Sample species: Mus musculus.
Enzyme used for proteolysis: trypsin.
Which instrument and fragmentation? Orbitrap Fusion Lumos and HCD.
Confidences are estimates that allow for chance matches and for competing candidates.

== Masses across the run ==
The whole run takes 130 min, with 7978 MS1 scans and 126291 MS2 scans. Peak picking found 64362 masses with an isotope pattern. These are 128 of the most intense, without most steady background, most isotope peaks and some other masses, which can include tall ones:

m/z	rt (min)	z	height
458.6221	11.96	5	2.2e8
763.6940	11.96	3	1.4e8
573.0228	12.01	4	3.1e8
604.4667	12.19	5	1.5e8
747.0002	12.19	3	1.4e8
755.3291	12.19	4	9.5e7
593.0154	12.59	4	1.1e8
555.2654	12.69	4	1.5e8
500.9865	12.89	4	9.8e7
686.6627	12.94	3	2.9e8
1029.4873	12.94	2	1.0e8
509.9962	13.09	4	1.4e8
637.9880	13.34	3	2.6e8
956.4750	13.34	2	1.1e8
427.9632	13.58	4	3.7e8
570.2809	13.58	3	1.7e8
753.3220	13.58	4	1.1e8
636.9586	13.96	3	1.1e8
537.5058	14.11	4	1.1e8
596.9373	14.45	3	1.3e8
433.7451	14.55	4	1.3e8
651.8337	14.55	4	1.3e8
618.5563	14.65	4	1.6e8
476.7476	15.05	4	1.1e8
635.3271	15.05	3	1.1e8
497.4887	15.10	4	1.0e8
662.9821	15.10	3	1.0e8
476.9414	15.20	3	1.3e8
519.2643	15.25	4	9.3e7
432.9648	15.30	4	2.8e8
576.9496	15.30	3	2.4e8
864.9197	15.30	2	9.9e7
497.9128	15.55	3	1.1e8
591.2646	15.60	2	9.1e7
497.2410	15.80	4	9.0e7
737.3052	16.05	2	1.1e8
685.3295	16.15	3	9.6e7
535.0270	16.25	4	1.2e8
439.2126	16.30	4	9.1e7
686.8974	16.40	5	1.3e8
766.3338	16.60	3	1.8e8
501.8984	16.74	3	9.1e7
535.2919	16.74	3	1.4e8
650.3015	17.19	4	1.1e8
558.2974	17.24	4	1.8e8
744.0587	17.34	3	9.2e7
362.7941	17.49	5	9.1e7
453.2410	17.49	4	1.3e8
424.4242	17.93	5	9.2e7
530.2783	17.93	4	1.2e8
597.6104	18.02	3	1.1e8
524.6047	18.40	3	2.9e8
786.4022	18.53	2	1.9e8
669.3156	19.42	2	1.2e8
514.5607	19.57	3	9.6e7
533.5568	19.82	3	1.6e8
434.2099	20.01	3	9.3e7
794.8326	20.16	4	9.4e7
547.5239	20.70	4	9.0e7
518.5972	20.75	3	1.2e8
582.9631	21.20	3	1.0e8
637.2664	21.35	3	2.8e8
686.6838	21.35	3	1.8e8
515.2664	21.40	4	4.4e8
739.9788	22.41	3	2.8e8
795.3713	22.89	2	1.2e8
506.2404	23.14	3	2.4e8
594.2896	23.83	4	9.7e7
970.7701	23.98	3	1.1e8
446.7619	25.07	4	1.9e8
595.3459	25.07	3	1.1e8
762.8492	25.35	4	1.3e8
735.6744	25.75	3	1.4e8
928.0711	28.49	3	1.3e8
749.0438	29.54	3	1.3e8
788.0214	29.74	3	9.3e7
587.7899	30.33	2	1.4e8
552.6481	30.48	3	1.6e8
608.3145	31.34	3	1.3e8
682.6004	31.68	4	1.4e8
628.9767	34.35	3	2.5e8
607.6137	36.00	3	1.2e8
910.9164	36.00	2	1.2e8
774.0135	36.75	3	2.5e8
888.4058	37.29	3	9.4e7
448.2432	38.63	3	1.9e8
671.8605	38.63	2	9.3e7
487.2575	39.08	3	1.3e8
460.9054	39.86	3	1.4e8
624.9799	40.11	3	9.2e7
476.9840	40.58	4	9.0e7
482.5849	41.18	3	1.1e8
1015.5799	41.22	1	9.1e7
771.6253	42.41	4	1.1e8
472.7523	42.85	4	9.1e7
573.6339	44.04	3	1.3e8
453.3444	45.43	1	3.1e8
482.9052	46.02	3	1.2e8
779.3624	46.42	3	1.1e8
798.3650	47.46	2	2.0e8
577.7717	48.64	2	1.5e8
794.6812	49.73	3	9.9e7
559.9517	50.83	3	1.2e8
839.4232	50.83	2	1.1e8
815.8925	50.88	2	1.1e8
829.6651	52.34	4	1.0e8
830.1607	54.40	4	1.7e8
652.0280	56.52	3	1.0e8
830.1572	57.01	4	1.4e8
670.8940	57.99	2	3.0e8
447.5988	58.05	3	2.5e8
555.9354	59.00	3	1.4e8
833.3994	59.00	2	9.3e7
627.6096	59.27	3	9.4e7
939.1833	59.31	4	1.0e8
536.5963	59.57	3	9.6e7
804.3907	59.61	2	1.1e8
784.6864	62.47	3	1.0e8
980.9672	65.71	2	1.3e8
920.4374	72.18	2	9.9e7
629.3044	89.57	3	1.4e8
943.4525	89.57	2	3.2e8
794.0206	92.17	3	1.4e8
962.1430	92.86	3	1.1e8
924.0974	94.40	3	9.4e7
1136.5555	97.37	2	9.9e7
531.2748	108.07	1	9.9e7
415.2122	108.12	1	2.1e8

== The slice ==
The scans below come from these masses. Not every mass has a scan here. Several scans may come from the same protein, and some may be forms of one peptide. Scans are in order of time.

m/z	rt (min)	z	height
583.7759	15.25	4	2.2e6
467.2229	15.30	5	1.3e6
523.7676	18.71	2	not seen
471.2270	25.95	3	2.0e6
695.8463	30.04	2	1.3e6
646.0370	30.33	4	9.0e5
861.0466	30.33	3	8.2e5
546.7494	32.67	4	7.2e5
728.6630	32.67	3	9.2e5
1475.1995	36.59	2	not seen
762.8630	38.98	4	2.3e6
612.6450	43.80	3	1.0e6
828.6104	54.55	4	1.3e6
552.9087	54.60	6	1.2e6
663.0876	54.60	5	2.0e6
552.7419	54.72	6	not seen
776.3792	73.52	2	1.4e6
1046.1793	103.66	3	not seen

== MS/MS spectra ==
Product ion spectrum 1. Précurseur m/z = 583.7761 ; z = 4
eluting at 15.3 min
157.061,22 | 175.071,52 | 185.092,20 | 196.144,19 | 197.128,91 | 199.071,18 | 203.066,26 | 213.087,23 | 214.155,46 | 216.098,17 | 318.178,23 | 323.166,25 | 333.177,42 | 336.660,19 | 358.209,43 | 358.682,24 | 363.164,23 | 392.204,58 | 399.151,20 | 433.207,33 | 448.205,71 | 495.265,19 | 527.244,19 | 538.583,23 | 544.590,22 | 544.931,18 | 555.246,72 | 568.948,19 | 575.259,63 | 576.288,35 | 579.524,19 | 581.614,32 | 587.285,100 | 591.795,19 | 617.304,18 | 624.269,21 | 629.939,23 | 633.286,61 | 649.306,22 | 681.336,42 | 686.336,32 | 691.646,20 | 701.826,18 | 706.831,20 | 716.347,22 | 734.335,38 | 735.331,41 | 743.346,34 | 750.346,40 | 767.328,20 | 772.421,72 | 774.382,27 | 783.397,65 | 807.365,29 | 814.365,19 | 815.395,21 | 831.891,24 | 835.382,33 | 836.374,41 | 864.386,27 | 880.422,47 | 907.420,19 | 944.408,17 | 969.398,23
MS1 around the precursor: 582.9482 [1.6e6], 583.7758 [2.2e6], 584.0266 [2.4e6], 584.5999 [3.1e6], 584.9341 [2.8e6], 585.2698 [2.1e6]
Assigned peaks: {"a2+": 214.16, "y3+": 358.21, "internal DPDA": 399.15, "y4+": 495.27, "internal PDADK": 527.24, "b5-H2O+": 555.25, "prec-NH3++++": 579.52, "y16+++": 587.29, "y11++": 617.30, "y6+": 681.34, "b7-H2O+": 767.33, "y14++": 774.38, "y15++": 831.89, "y16++": 880.42}
Putative peptide: QIESDPDADKSTLNHADHPNK (high)
From: EH domain-binding protein 1 (Ehbp1, Q69ZW3)

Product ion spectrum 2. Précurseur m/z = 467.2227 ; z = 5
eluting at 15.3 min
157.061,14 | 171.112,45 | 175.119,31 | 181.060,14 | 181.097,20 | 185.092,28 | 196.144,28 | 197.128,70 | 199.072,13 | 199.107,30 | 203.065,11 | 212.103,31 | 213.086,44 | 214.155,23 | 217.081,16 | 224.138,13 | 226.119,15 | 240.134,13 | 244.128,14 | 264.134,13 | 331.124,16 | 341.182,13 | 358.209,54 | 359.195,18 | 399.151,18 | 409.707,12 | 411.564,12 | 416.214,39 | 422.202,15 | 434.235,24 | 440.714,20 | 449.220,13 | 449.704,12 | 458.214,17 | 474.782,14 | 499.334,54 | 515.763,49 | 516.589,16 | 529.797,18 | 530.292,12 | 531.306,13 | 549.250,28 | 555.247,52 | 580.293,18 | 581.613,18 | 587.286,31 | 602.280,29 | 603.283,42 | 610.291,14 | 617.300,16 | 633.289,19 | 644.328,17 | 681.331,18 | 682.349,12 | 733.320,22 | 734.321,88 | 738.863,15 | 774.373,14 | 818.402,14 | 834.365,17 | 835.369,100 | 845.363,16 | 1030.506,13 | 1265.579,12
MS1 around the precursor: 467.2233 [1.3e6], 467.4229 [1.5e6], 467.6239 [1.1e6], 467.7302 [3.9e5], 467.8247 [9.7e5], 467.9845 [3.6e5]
The same neutral mass as scan 1, at another charge and at about the same time. Shared peaks include scan 1's y3+, y6+, y11++, y14++ and y16+++.
Assigned peaks: {"a2+": 214.16, "b2-H2O+": 224.14, "y2-NH3+": 244.13, "y3-NH3+": 341.18, "y3+": 358.21, "internal DPDA": 399.15, "y7++": 409.71, "internal STLN": 416.21, "y8-NH3++": 458.21, "y14+++": 516.59, "b5-H2O+": 555.25, "y16+++": 587.29, "y5+": 610.29, "y11++": 617.30, "y6+": 681.33, "y13++": 738.86, "y14++": 774.37, "y7+": 818.40}
Putative peptide: QIESDPDADKSTLNHADHPNK (high)
From: EH domain-binding protein 1 (Ehbp1, Q69ZW3)

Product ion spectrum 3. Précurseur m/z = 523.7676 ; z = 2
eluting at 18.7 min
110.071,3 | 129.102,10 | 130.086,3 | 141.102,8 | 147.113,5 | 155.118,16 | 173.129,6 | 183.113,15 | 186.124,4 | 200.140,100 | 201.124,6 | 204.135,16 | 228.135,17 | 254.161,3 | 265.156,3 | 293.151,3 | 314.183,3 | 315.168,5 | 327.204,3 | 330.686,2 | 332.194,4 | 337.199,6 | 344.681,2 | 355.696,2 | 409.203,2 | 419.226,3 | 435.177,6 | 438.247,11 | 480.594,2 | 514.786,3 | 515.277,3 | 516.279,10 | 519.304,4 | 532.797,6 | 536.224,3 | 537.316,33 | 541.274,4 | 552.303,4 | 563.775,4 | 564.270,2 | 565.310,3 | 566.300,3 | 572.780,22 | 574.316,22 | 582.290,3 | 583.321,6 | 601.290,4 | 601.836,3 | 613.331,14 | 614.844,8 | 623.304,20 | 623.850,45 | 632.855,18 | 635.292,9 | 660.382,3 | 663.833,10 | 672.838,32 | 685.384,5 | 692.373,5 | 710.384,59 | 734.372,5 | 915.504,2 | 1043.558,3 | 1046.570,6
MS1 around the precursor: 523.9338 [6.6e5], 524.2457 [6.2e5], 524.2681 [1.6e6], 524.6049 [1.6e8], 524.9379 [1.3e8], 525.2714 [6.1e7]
Assigned peaks: {"y1-H2O+": 129.10, "y1-NH3+": 130.09, "y1+": 147.11, "b2+": 186.12, "y2+": 204.14, "y3-H2O+": 314.18, "b3+": 315.17, "y3+": 332.19, "b6+": 601.29}
Putative peptide: KGEGTQNQGK (moderate)
From: Ribosome-binding protein 1 (Rrbp1, Q99PL5), if the peptide is right

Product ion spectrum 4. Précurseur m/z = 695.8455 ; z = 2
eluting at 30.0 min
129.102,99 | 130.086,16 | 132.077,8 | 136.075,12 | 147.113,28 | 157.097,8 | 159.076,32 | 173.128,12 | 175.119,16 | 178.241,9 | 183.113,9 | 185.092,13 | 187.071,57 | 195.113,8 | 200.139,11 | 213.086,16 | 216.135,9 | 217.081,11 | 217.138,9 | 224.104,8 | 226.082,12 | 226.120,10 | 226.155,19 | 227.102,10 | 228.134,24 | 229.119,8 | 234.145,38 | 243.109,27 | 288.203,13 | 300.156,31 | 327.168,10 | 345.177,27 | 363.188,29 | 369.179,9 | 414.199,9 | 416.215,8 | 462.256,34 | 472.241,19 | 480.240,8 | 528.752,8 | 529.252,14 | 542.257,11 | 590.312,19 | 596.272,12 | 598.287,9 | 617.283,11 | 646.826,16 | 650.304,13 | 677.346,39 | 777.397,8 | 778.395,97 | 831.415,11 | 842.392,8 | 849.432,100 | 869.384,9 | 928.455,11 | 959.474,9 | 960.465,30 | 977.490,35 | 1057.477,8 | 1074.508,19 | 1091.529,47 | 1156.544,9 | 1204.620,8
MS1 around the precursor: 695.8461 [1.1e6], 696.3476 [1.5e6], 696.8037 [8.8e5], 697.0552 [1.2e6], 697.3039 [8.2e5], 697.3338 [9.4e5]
Assigned peaks: {"y1-H2O+": 129.10, "y1-NH3+": 130.09, "y1+": 147.11, "a2+": 159.08, "b2+": 187.07, "internal LN-CO": 200.14, "y2-H2O+": 216.14, "internal ES": 217.08, "internal LN": 228.13, "internal VE": 229.12, "y2+": 234.15, "internal NQ": 243.11, "b3+": 300.16, "y3-H2O+": 345.18, "y3+": 363.19, "b4+": 414.20, "y8-H2O++": 416.22, "y4+": 462.26, "y9-H2O++": 480.24, "b5+": 542.26, "y5+": 590.31, "b6-NH3+": 596.27, "y6+": 677.35, "y7+": 778.40, "y8-H2O+": 831.42, "y8+": 849.43, "y9-H2O+": 959.47, "y9-NH3+": 960.47, "y9+": 977.49, "y10-NH3+": 1074.51, "y10+": 1091.53, "y11+": 1204.62}
Putative peptide: DALNQATSQVESK (very high)
From: Ribosome-binding protein 1 (Rrbp1, Q99PL5)

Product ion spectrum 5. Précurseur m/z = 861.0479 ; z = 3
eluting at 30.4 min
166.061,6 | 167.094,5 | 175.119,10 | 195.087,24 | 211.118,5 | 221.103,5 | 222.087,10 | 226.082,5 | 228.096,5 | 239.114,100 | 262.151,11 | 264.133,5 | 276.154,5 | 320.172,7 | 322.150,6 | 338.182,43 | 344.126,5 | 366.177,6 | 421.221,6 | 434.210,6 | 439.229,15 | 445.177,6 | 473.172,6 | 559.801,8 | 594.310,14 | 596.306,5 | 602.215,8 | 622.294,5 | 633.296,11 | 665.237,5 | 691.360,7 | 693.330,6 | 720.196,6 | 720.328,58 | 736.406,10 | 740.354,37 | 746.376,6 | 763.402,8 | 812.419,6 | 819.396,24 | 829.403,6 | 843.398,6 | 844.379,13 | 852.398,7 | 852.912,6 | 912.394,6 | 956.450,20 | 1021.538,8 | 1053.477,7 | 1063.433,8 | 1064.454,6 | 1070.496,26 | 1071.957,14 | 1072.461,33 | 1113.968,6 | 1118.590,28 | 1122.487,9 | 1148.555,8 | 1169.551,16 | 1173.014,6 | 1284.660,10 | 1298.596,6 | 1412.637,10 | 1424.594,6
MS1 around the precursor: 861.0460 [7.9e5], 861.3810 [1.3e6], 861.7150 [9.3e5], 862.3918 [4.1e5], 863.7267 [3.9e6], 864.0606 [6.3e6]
Assigned peaks: {"y1+": 175.12, "a2+": 211.12, "b2-H2O+": 221.10, "b2+": 239.11, "y2+": 262.15, "b3-H2O+": 320.17, "b3+": 338.18, "internal PMD": 344.13, "b4-H2O+": 421.22, "b4+": 439.23, "internal TPMD": 445.18, "internal PMDE": 473.17, "internal PMDEE": 602.22, "y6+": 633.30, "y7+": 720.33, "y8+": 819.40, "y9+": 956.45, "y10-NH3+": 1053.48, "y19-NH3++": 1063.43, "y10+": 1070.50, "y19++": 1071.96, "y19++ iso1": 1072.46, "y20-NH3++": 1113.97, "y20++": 1122.49, "y12+": 1298.60, "y13+": 1412.64}
Putative peptide: THVTPMDEEENEVNHVSGGQESR (very high)
From: WD repeat-containing protein 48 (Wdr48, Q8BH57)

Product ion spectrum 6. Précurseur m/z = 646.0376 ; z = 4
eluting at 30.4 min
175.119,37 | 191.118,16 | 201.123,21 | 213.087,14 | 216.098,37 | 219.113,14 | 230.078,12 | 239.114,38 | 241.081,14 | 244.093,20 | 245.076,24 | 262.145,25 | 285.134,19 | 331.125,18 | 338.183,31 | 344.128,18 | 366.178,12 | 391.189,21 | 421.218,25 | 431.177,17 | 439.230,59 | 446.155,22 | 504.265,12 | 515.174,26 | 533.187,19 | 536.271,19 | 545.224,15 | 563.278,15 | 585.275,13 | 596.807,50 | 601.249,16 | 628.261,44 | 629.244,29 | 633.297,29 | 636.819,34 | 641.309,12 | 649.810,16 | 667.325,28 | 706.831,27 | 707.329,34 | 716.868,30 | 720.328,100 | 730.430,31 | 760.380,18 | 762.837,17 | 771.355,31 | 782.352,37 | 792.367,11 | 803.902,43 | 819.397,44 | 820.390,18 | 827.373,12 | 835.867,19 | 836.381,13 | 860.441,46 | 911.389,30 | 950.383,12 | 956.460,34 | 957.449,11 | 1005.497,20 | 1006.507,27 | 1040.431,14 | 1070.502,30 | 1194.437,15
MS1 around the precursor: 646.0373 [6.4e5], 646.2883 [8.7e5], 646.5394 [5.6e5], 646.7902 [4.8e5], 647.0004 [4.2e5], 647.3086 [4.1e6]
Same neutral mass as scan 5, in a different charge state and at about the same time. Shared peaks include scan 5's b3+, b4+, y1+, y6+, y7+, y8+, y9+ and y10+.
Assigned peaks: {"y1+": 175.12, "internal VT": 201.12, "internal EN-CO": 216.10, "b2+": 239.11, "internal EN": 244.09, "internal DE": 245.08, "b3+": 338.18, "internal PMD": 344.13, "y3+": 391.19, "b4-H2O+": 421.22, "b4+": 439.23, "y6+": 633.30, "y12++": 649.81, "b6+": 667.33, "y13++": 706.83, "y13++ iso1": 707.33, "y7+": 720.33, "y14-NH3++": 762.84, "y14++": 771.36, "b7+": 782.35, "y8+": 819.40, "y22+++": 827.37, "y15++": 835.87, "b8+": 911.39, "y9+": 956.46, "b9+": 1040.43, "y10+": 1070.50}
Putative peptide: THVTPMDEEENEVNHVSGGQESR (very high)
From: WD repeat-containing protein 48 (Wdr48, Q8BH57)

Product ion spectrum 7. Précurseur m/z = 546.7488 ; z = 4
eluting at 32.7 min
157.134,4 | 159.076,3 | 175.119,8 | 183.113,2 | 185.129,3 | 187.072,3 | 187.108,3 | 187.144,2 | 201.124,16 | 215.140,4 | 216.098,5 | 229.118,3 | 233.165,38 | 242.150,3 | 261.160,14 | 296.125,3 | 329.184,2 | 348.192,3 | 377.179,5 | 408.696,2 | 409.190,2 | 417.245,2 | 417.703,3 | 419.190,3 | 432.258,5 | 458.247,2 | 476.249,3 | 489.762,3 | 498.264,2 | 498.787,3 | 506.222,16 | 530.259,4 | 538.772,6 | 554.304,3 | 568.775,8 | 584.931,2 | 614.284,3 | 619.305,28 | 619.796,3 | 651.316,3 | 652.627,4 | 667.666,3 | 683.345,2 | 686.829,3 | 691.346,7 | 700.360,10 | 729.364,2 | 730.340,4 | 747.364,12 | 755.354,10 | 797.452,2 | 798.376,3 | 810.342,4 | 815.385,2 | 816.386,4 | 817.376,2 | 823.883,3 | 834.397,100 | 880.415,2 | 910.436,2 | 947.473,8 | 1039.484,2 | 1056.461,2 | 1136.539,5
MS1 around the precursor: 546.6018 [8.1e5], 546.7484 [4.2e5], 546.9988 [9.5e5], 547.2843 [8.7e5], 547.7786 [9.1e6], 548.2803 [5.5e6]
Assigned peaks: {"y1+": 175.12, "a2+": 201.12, "b2+": 229.12, "y3+": 417.25, "y4+": 554.30, "y15+++": 614.28, "y16+++": 652.63, "y5+": 683.35, "y6+": 798.38, "b8-H2O+": 910.44, "y8+": 1056.46}
Putative peptide: DLDAQEKQAEEEDEHLER (high)
From: EH domain-binding protein 1 (Ehbp1, Q69ZW3)

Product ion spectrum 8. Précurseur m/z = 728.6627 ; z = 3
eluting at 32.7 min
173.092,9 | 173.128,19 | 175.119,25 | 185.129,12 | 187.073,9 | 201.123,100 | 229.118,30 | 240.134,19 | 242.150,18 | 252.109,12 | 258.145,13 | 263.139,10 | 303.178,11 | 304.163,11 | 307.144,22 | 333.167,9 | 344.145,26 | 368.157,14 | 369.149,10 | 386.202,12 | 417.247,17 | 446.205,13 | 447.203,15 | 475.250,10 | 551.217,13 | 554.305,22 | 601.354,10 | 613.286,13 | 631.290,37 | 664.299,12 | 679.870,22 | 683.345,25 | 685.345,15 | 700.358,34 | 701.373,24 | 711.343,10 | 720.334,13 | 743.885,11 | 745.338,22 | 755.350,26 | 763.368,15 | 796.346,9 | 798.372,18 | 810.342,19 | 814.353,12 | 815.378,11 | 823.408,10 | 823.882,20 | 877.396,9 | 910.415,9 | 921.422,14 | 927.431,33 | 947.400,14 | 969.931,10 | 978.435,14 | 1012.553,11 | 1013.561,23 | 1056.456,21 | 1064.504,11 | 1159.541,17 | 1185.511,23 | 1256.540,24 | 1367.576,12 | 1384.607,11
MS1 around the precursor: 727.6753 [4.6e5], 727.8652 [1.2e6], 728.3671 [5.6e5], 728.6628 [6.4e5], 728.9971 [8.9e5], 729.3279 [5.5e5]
The same neutral mass as scan 7, at another charge and at about the same time. The peaks in common include that scan's b2+, y1+, y3+, y4+, y5+, y6+ and y8+.
Assigned peaks: {"y1+": 175.12, "a2+": 201.12, "b2+": 229.12, "y2+": 304.16, "y5-H2O++": 333.17, "b3+": 344.15, "internal QEK": 386.20, "y3+": 417.25, "y4+": 554.31, "y5+": 683.35, "y6+": 798.37, "b8-H2O+": 910.42, "y7+": 927.43, "y16-NH3++": 969.93, "y16++": 978.44, "y8+": 1056.46, "y9+": 1185.51, "y10+": 1256.54, "y11-NH3+": 1367.58, "y11+": 1384.61}
Putative peptide: DLDAQEKQAEEEDEHLER (very high)
From: EH domain-binding protein 1 (Ehbp1, Q69ZW3)

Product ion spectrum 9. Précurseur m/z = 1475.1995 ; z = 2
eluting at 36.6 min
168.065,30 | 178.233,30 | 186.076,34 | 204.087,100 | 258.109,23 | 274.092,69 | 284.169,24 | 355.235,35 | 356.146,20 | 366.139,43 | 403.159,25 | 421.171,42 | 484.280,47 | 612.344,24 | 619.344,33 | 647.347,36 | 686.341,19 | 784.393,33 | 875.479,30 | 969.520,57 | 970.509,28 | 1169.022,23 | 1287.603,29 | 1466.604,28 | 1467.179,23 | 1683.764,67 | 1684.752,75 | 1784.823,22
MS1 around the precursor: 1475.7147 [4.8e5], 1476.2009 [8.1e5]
Assigned peaks: none made
Putative peptide: none found

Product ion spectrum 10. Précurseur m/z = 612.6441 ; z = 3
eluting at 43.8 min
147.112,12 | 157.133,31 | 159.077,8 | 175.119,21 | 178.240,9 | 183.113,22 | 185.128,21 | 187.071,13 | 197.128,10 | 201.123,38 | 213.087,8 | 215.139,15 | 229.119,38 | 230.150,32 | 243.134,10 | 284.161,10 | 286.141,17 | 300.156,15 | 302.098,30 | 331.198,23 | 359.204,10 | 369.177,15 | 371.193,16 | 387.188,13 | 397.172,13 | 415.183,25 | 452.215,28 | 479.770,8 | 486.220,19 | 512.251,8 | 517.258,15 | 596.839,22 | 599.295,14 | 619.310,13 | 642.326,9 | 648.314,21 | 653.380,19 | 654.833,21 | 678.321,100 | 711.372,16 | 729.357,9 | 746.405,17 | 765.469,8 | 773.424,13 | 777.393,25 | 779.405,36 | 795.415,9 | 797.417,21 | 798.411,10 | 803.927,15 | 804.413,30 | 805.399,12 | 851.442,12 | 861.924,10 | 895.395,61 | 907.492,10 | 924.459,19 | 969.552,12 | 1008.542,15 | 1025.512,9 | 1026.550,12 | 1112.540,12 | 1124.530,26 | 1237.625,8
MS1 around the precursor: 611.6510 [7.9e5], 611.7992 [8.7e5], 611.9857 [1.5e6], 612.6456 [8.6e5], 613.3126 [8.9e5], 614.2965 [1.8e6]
Assigned peaks: {"y1+": 147.11, "a2+": 201.12, "b2+": 229.12, "b3+": 286.14, "internal GEL": 300.16, "internal DGE": 302.10, "y3+": 331.20, "internal GELA": 371.19, "a4+": 387.19, "b4-H2O+": 397.17, "b4+": 415.18, "y9++": 512.25, "b6+": 599.30, "y11++": 619.31, "y12++": 654.83, "y13++": 711.37, "b8-H2O+": 795.42, "y8-H3PO4+": 797.42, "y15++": 804.41, "y16++": 861.92, "y8+": 895.40, "y10-H3PO4+": 1026.55, "y10+": 1124.53, "y11+": 1237.63}
Putative peptide: LDGELAITKPNVSS(ph)PSK (moderate) or LDGELAITKPNVS(ph)SPSK (very low)
Too few site-determining ions to place the modification firmly.
From: EH domain-binding protein 1 (Ehbp1, Q69ZW3)

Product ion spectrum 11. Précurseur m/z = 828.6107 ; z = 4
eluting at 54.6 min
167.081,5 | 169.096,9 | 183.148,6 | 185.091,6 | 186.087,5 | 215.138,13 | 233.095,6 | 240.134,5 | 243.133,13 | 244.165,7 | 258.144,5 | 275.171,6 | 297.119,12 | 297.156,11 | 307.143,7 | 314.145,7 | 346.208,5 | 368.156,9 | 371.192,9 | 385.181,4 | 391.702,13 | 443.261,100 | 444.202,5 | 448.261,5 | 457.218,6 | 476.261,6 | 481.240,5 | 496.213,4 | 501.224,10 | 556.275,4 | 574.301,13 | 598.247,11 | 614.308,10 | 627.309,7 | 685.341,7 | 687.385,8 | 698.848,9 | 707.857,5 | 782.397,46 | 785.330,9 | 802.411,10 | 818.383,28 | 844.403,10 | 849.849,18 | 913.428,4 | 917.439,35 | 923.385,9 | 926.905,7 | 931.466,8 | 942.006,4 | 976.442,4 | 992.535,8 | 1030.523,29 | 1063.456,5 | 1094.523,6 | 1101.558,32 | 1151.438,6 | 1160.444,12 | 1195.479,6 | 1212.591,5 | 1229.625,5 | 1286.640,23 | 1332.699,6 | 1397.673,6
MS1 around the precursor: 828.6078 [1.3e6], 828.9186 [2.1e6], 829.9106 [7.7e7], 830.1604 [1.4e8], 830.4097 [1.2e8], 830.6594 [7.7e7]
Assigned peaks: {"y2+": 307.14, "y7++": 391.70, "y3+": 444.20, "internal PAIGH": 476.26, "y4+": 501.22, "y5+": 614.31, "y6+": 685.34, "y7+": 782.40, "b14++": 785.33, "b15++": 849.85, "b16++": 923.39, "b9+": 976.44, "y9+": 992.54, "b20-H2O++": 1151.44, "b20++": 1160.44}
Putative peptide: GPPQQHGHHSEFDDEFEDDDPLPAIGHC(cam)K (high)
From: Formin-binding protein 1-like (Fnbp1l, Q8K012)

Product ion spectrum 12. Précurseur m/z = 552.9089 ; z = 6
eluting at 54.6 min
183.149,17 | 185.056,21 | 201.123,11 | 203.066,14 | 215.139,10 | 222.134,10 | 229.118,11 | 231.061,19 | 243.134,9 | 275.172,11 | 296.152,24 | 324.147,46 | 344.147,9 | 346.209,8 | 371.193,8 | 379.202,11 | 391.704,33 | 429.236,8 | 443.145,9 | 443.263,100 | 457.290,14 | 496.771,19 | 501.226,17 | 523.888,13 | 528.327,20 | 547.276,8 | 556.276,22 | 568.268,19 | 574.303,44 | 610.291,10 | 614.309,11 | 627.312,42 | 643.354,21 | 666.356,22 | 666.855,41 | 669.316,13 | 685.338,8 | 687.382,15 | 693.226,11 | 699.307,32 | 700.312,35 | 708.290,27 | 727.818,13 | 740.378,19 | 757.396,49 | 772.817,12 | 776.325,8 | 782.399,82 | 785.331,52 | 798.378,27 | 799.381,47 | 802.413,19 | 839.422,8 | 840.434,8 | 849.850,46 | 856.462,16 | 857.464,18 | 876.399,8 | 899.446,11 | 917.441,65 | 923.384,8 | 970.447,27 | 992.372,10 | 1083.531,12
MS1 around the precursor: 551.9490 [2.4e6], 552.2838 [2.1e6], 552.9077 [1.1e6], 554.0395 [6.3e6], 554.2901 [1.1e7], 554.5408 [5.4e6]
Assigned peaks: {"y6+++": 229.12, "y7++": 391.70, "internal DDDP": 443.15, "y9++": 496.77, "y4+": 501.23, "b14+++": 523.89, "y5+": 614.31, "y12++": 669.32, "b13++": 727.82, "b14-H2O++": 776.33, "y7+": 782.40, "b14++": 785.33, "b15++": 849.85, "b16++": 923.38}
Putative peptide: GPPQQHGHHSEFDDEFEDDDPLPAIGHC(cam)K picked at isotope +1 (high)
From: Formin-binding protein 1-like (Fnbp1l, Q8K012)

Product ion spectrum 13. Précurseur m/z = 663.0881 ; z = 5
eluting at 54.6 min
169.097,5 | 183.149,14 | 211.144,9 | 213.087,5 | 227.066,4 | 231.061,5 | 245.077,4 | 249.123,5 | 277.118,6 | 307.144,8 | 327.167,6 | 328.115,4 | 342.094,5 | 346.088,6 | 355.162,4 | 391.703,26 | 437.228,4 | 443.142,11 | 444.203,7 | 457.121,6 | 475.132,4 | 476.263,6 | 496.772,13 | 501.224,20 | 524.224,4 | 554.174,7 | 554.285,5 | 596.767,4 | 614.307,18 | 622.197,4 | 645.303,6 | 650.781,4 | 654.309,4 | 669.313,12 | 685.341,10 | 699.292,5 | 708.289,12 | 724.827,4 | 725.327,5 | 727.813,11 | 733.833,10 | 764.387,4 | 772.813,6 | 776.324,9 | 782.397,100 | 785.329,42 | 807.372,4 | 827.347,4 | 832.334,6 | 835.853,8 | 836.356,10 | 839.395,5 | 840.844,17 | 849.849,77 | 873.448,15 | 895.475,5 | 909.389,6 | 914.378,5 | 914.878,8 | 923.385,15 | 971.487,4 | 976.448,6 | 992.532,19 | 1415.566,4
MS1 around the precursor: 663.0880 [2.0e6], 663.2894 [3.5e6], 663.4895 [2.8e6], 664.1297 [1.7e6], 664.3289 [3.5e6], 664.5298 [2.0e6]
The same neutral mass as scan 11, at another charge and at about the same time. Recurring here: that scan's y2+, y3+, y4+, y5+, y6+, y7+, y7++ and y9+.
Assigned peaks: {"internal PA": 169.10, "internal PL-CO": 183.15, "internal PL": 211.14, "internal DP": 213.09, "internal DE-H2O": 227.07, "internal DD": 231.06, "internal DE": 245.08, "internal EF-CO": 249.12, "internal EF": 277.12, "y2+": 307.14, "internal DDP": 328.12, "internal DDD": 346.09, "b10+++": 355.16, "y7++": 391.70, "internal DDDP": 443.14, "y3+": 444.20, "internal EDDD": 475.13, "internal PAIGH": 476.26, "y9++": 496.77, "y4+": 501.22, "y10++": 554.29, "b11++": 596.77, "y5+": 614.31, "y12++": 669.31, "y6+": 685.34, "y13-H2O++": 724.83, "y13-NH3++": 725.33, "b13++": 727.81, "y13++": 733.83, "b14-H2O++": 776.32, "y7+": 782.40, "b14++": 785.33, "y14++": 807.37, "b8+": 839.40, "b15-H2O++": 840.84, "b15++": 849.85, "y8+": 895.48, "b16-H2O++": 914.38, "b16-NH3++": 914.88, "b16++": 923.39, "b9+": 976.45, "y9+": 992.53}
Putative peptide: GPPQQHGHHSEFDDEFEDDDPLPAIGHC(cam)K (very high)
From: Formin-binding protein 1-like (Fnbp1l, Q8K012)

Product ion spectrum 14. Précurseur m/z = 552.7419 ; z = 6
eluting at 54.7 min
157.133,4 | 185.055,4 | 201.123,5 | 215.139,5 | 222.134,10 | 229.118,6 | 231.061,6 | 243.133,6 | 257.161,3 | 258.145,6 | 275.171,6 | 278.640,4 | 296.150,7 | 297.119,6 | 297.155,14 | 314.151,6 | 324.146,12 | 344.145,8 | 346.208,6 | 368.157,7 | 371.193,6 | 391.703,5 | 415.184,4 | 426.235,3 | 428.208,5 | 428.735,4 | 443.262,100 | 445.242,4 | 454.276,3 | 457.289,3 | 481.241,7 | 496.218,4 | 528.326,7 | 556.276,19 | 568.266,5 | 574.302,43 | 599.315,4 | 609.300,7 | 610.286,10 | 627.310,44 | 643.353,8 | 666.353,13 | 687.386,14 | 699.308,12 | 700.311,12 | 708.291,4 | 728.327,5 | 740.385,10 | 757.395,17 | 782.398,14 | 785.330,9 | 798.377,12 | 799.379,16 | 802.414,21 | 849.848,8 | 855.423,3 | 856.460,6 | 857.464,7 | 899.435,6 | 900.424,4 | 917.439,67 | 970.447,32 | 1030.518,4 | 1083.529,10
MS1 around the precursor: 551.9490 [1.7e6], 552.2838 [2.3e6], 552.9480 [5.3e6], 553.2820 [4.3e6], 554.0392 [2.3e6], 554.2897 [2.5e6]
Same neutral mass as scan 13, at another charge and at about the same time. Recurring here: that scan's b14++, b15++, y7+ and y7++.
Assigned peaks: {"y6+++": 229.12, "b6-H2O++": 314.15, "y7++": 391.70, "y7+": 782.40, "b14++": 785.33, "b15++": 849.85}
Putative peptide: GPPQQHGHHSEFDDEFEDDDPLPAIGHC(cam)K (low)
From: Formin-binding protein 1-like (Fnbp1l, Q8K012), if the peptide is right
Probable co-eluting peptide: LEQGQAIDDLMPAQK/3 at m/z 552.95, with b2+ 243.13, y2+ 275.17, y3+ 346.21, b3+ 371.19, y4+ 443.26, b5+ 556.28, y5+ 574.30, b6+ 627.31, y6+ 687.39, y7+ 802.41, b8+ 855.42, y8+ 917.44, b9+ 970.45, y9+ 1030.52, b10+ 1083.53

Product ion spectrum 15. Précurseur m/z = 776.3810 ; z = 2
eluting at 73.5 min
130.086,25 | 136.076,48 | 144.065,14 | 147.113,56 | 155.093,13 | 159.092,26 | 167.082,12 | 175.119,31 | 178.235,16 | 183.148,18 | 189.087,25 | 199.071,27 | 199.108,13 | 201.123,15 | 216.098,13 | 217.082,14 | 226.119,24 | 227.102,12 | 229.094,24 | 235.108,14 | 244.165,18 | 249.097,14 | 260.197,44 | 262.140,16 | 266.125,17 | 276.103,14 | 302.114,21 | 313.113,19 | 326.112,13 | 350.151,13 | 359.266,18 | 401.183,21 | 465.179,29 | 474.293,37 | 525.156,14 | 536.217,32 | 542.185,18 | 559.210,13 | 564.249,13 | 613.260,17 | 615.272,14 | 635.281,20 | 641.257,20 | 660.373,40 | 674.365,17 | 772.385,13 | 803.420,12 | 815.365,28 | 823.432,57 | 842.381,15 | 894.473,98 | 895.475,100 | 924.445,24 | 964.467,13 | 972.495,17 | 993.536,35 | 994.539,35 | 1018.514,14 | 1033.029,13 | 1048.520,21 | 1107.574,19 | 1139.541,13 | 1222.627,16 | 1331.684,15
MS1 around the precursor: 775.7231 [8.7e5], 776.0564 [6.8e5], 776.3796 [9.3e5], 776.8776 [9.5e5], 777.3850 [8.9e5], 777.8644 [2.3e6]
Assigned peaks: {"y1-NH3+": 130.09, "imm Y": 136.08, "y1+": 147.11, "imm W": 159.09, "a2+": 189.09, "b2-H2O+": 199.07, "internal TN": 216.10, "b2+": 217.08, "internal NN": 229.09, "internal AY": 235.11, "y2+": 260.20, "internal WD": 302.11, "b3-H2O+": 313.11, "internal YW": 350.15, "y3+": 359.27, "internal WDV": 401.18, "internal YWD": 465.18, "y4+": 474.29, "internal AYWD": 536.22, "b5-NH3+": 542.19, "b5+": 559.21, "internal YWDV": 564.25, "b6-NH3+": 641.26, "y5+": 660.37, "y6+": 823.43, "y7+": 894.47, "y7+ iso1": 895.48, "y8+": 993.54, "y8+ iso1": 994.54, "y9+": 1107.57}
Putative peptide: DTNNNVAYWDVLK (high)
From: WD repeat-containing protein 48 (Wdr48, Q8BH57)

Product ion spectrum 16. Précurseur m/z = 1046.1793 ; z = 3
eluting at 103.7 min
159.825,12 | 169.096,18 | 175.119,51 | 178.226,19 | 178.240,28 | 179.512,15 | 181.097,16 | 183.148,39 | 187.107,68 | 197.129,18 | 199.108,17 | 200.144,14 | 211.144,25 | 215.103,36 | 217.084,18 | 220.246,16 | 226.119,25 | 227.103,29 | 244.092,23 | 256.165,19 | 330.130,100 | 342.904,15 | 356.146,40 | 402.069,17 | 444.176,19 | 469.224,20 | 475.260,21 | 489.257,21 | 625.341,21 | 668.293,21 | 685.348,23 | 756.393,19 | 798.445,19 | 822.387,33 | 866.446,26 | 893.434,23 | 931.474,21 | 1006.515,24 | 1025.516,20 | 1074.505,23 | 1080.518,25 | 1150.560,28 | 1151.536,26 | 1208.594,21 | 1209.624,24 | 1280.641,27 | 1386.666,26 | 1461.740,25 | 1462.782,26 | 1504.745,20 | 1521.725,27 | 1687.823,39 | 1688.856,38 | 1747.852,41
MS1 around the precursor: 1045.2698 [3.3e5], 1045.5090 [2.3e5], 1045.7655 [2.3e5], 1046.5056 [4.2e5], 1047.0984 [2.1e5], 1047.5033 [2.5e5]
Assigned peaks: none made
Putative peptide: none found

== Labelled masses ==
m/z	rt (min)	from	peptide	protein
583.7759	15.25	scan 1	QIESDPDADKSTLNHADHPNK	Ehbp1
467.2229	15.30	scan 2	QIESDPDADKSTLNHADHPNK	Ehbp1
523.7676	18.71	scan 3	KGEGTQNQGK (uncertain)	Rrbp1, if the peptide is right
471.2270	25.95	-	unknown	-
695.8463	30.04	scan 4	DALNQATSQVESK	Rrbp1
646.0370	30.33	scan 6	THVTPMDEEENEVNHVSGGQESR	Wdr48
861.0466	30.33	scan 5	THVTPMDEEENEVNHVSGGQESR	Wdr48
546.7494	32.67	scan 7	DLDAQEKQAEEEDEHLER	Ehbp1
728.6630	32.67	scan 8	DLDAQEKQAEEEDEHLER	Ehbp1
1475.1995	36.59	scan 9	unknown	-
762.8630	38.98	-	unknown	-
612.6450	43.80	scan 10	LDGELAITKPNVSS(ph)PSK (site uncertain)	Ehbp1
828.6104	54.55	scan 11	GPPQQHGHHSEFDDEFEDDDPLPAIGHC(cam)K	Fnbp1l
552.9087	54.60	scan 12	GPPQQHGHHSEFDDEFEDDDPLPAIGHC(cam)K picked at isotope +1	Fnbp1l
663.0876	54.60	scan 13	GPPQQHGHHSEFDDEFEDDDPLPAIGHC(cam)K	Fnbp1l
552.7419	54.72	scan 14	GPPQQHGHHSEFDDEFEDDDPLPAIGHC(cam)K (uncertain)	Fnbp1l, if the peptide is right
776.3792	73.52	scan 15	DTNNNVAYWDVLK	Wdr48
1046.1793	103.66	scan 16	unknown	-

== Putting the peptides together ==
- Scans 1, 2, 7, 8 and 10: 3 peptides of EH domain-binding protein 1 (Ehbp1, Q69ZW3). These scans cover residues 752-768, 787-807 and 1195-1212 of its 1231 residues.
- Scans 5, 6 and 15: 2 peptides of WD repeat-containing protein 48 (Wdr48, Q8BH57). These scans cover residues 379-391 and 477-499 of its 676 residues.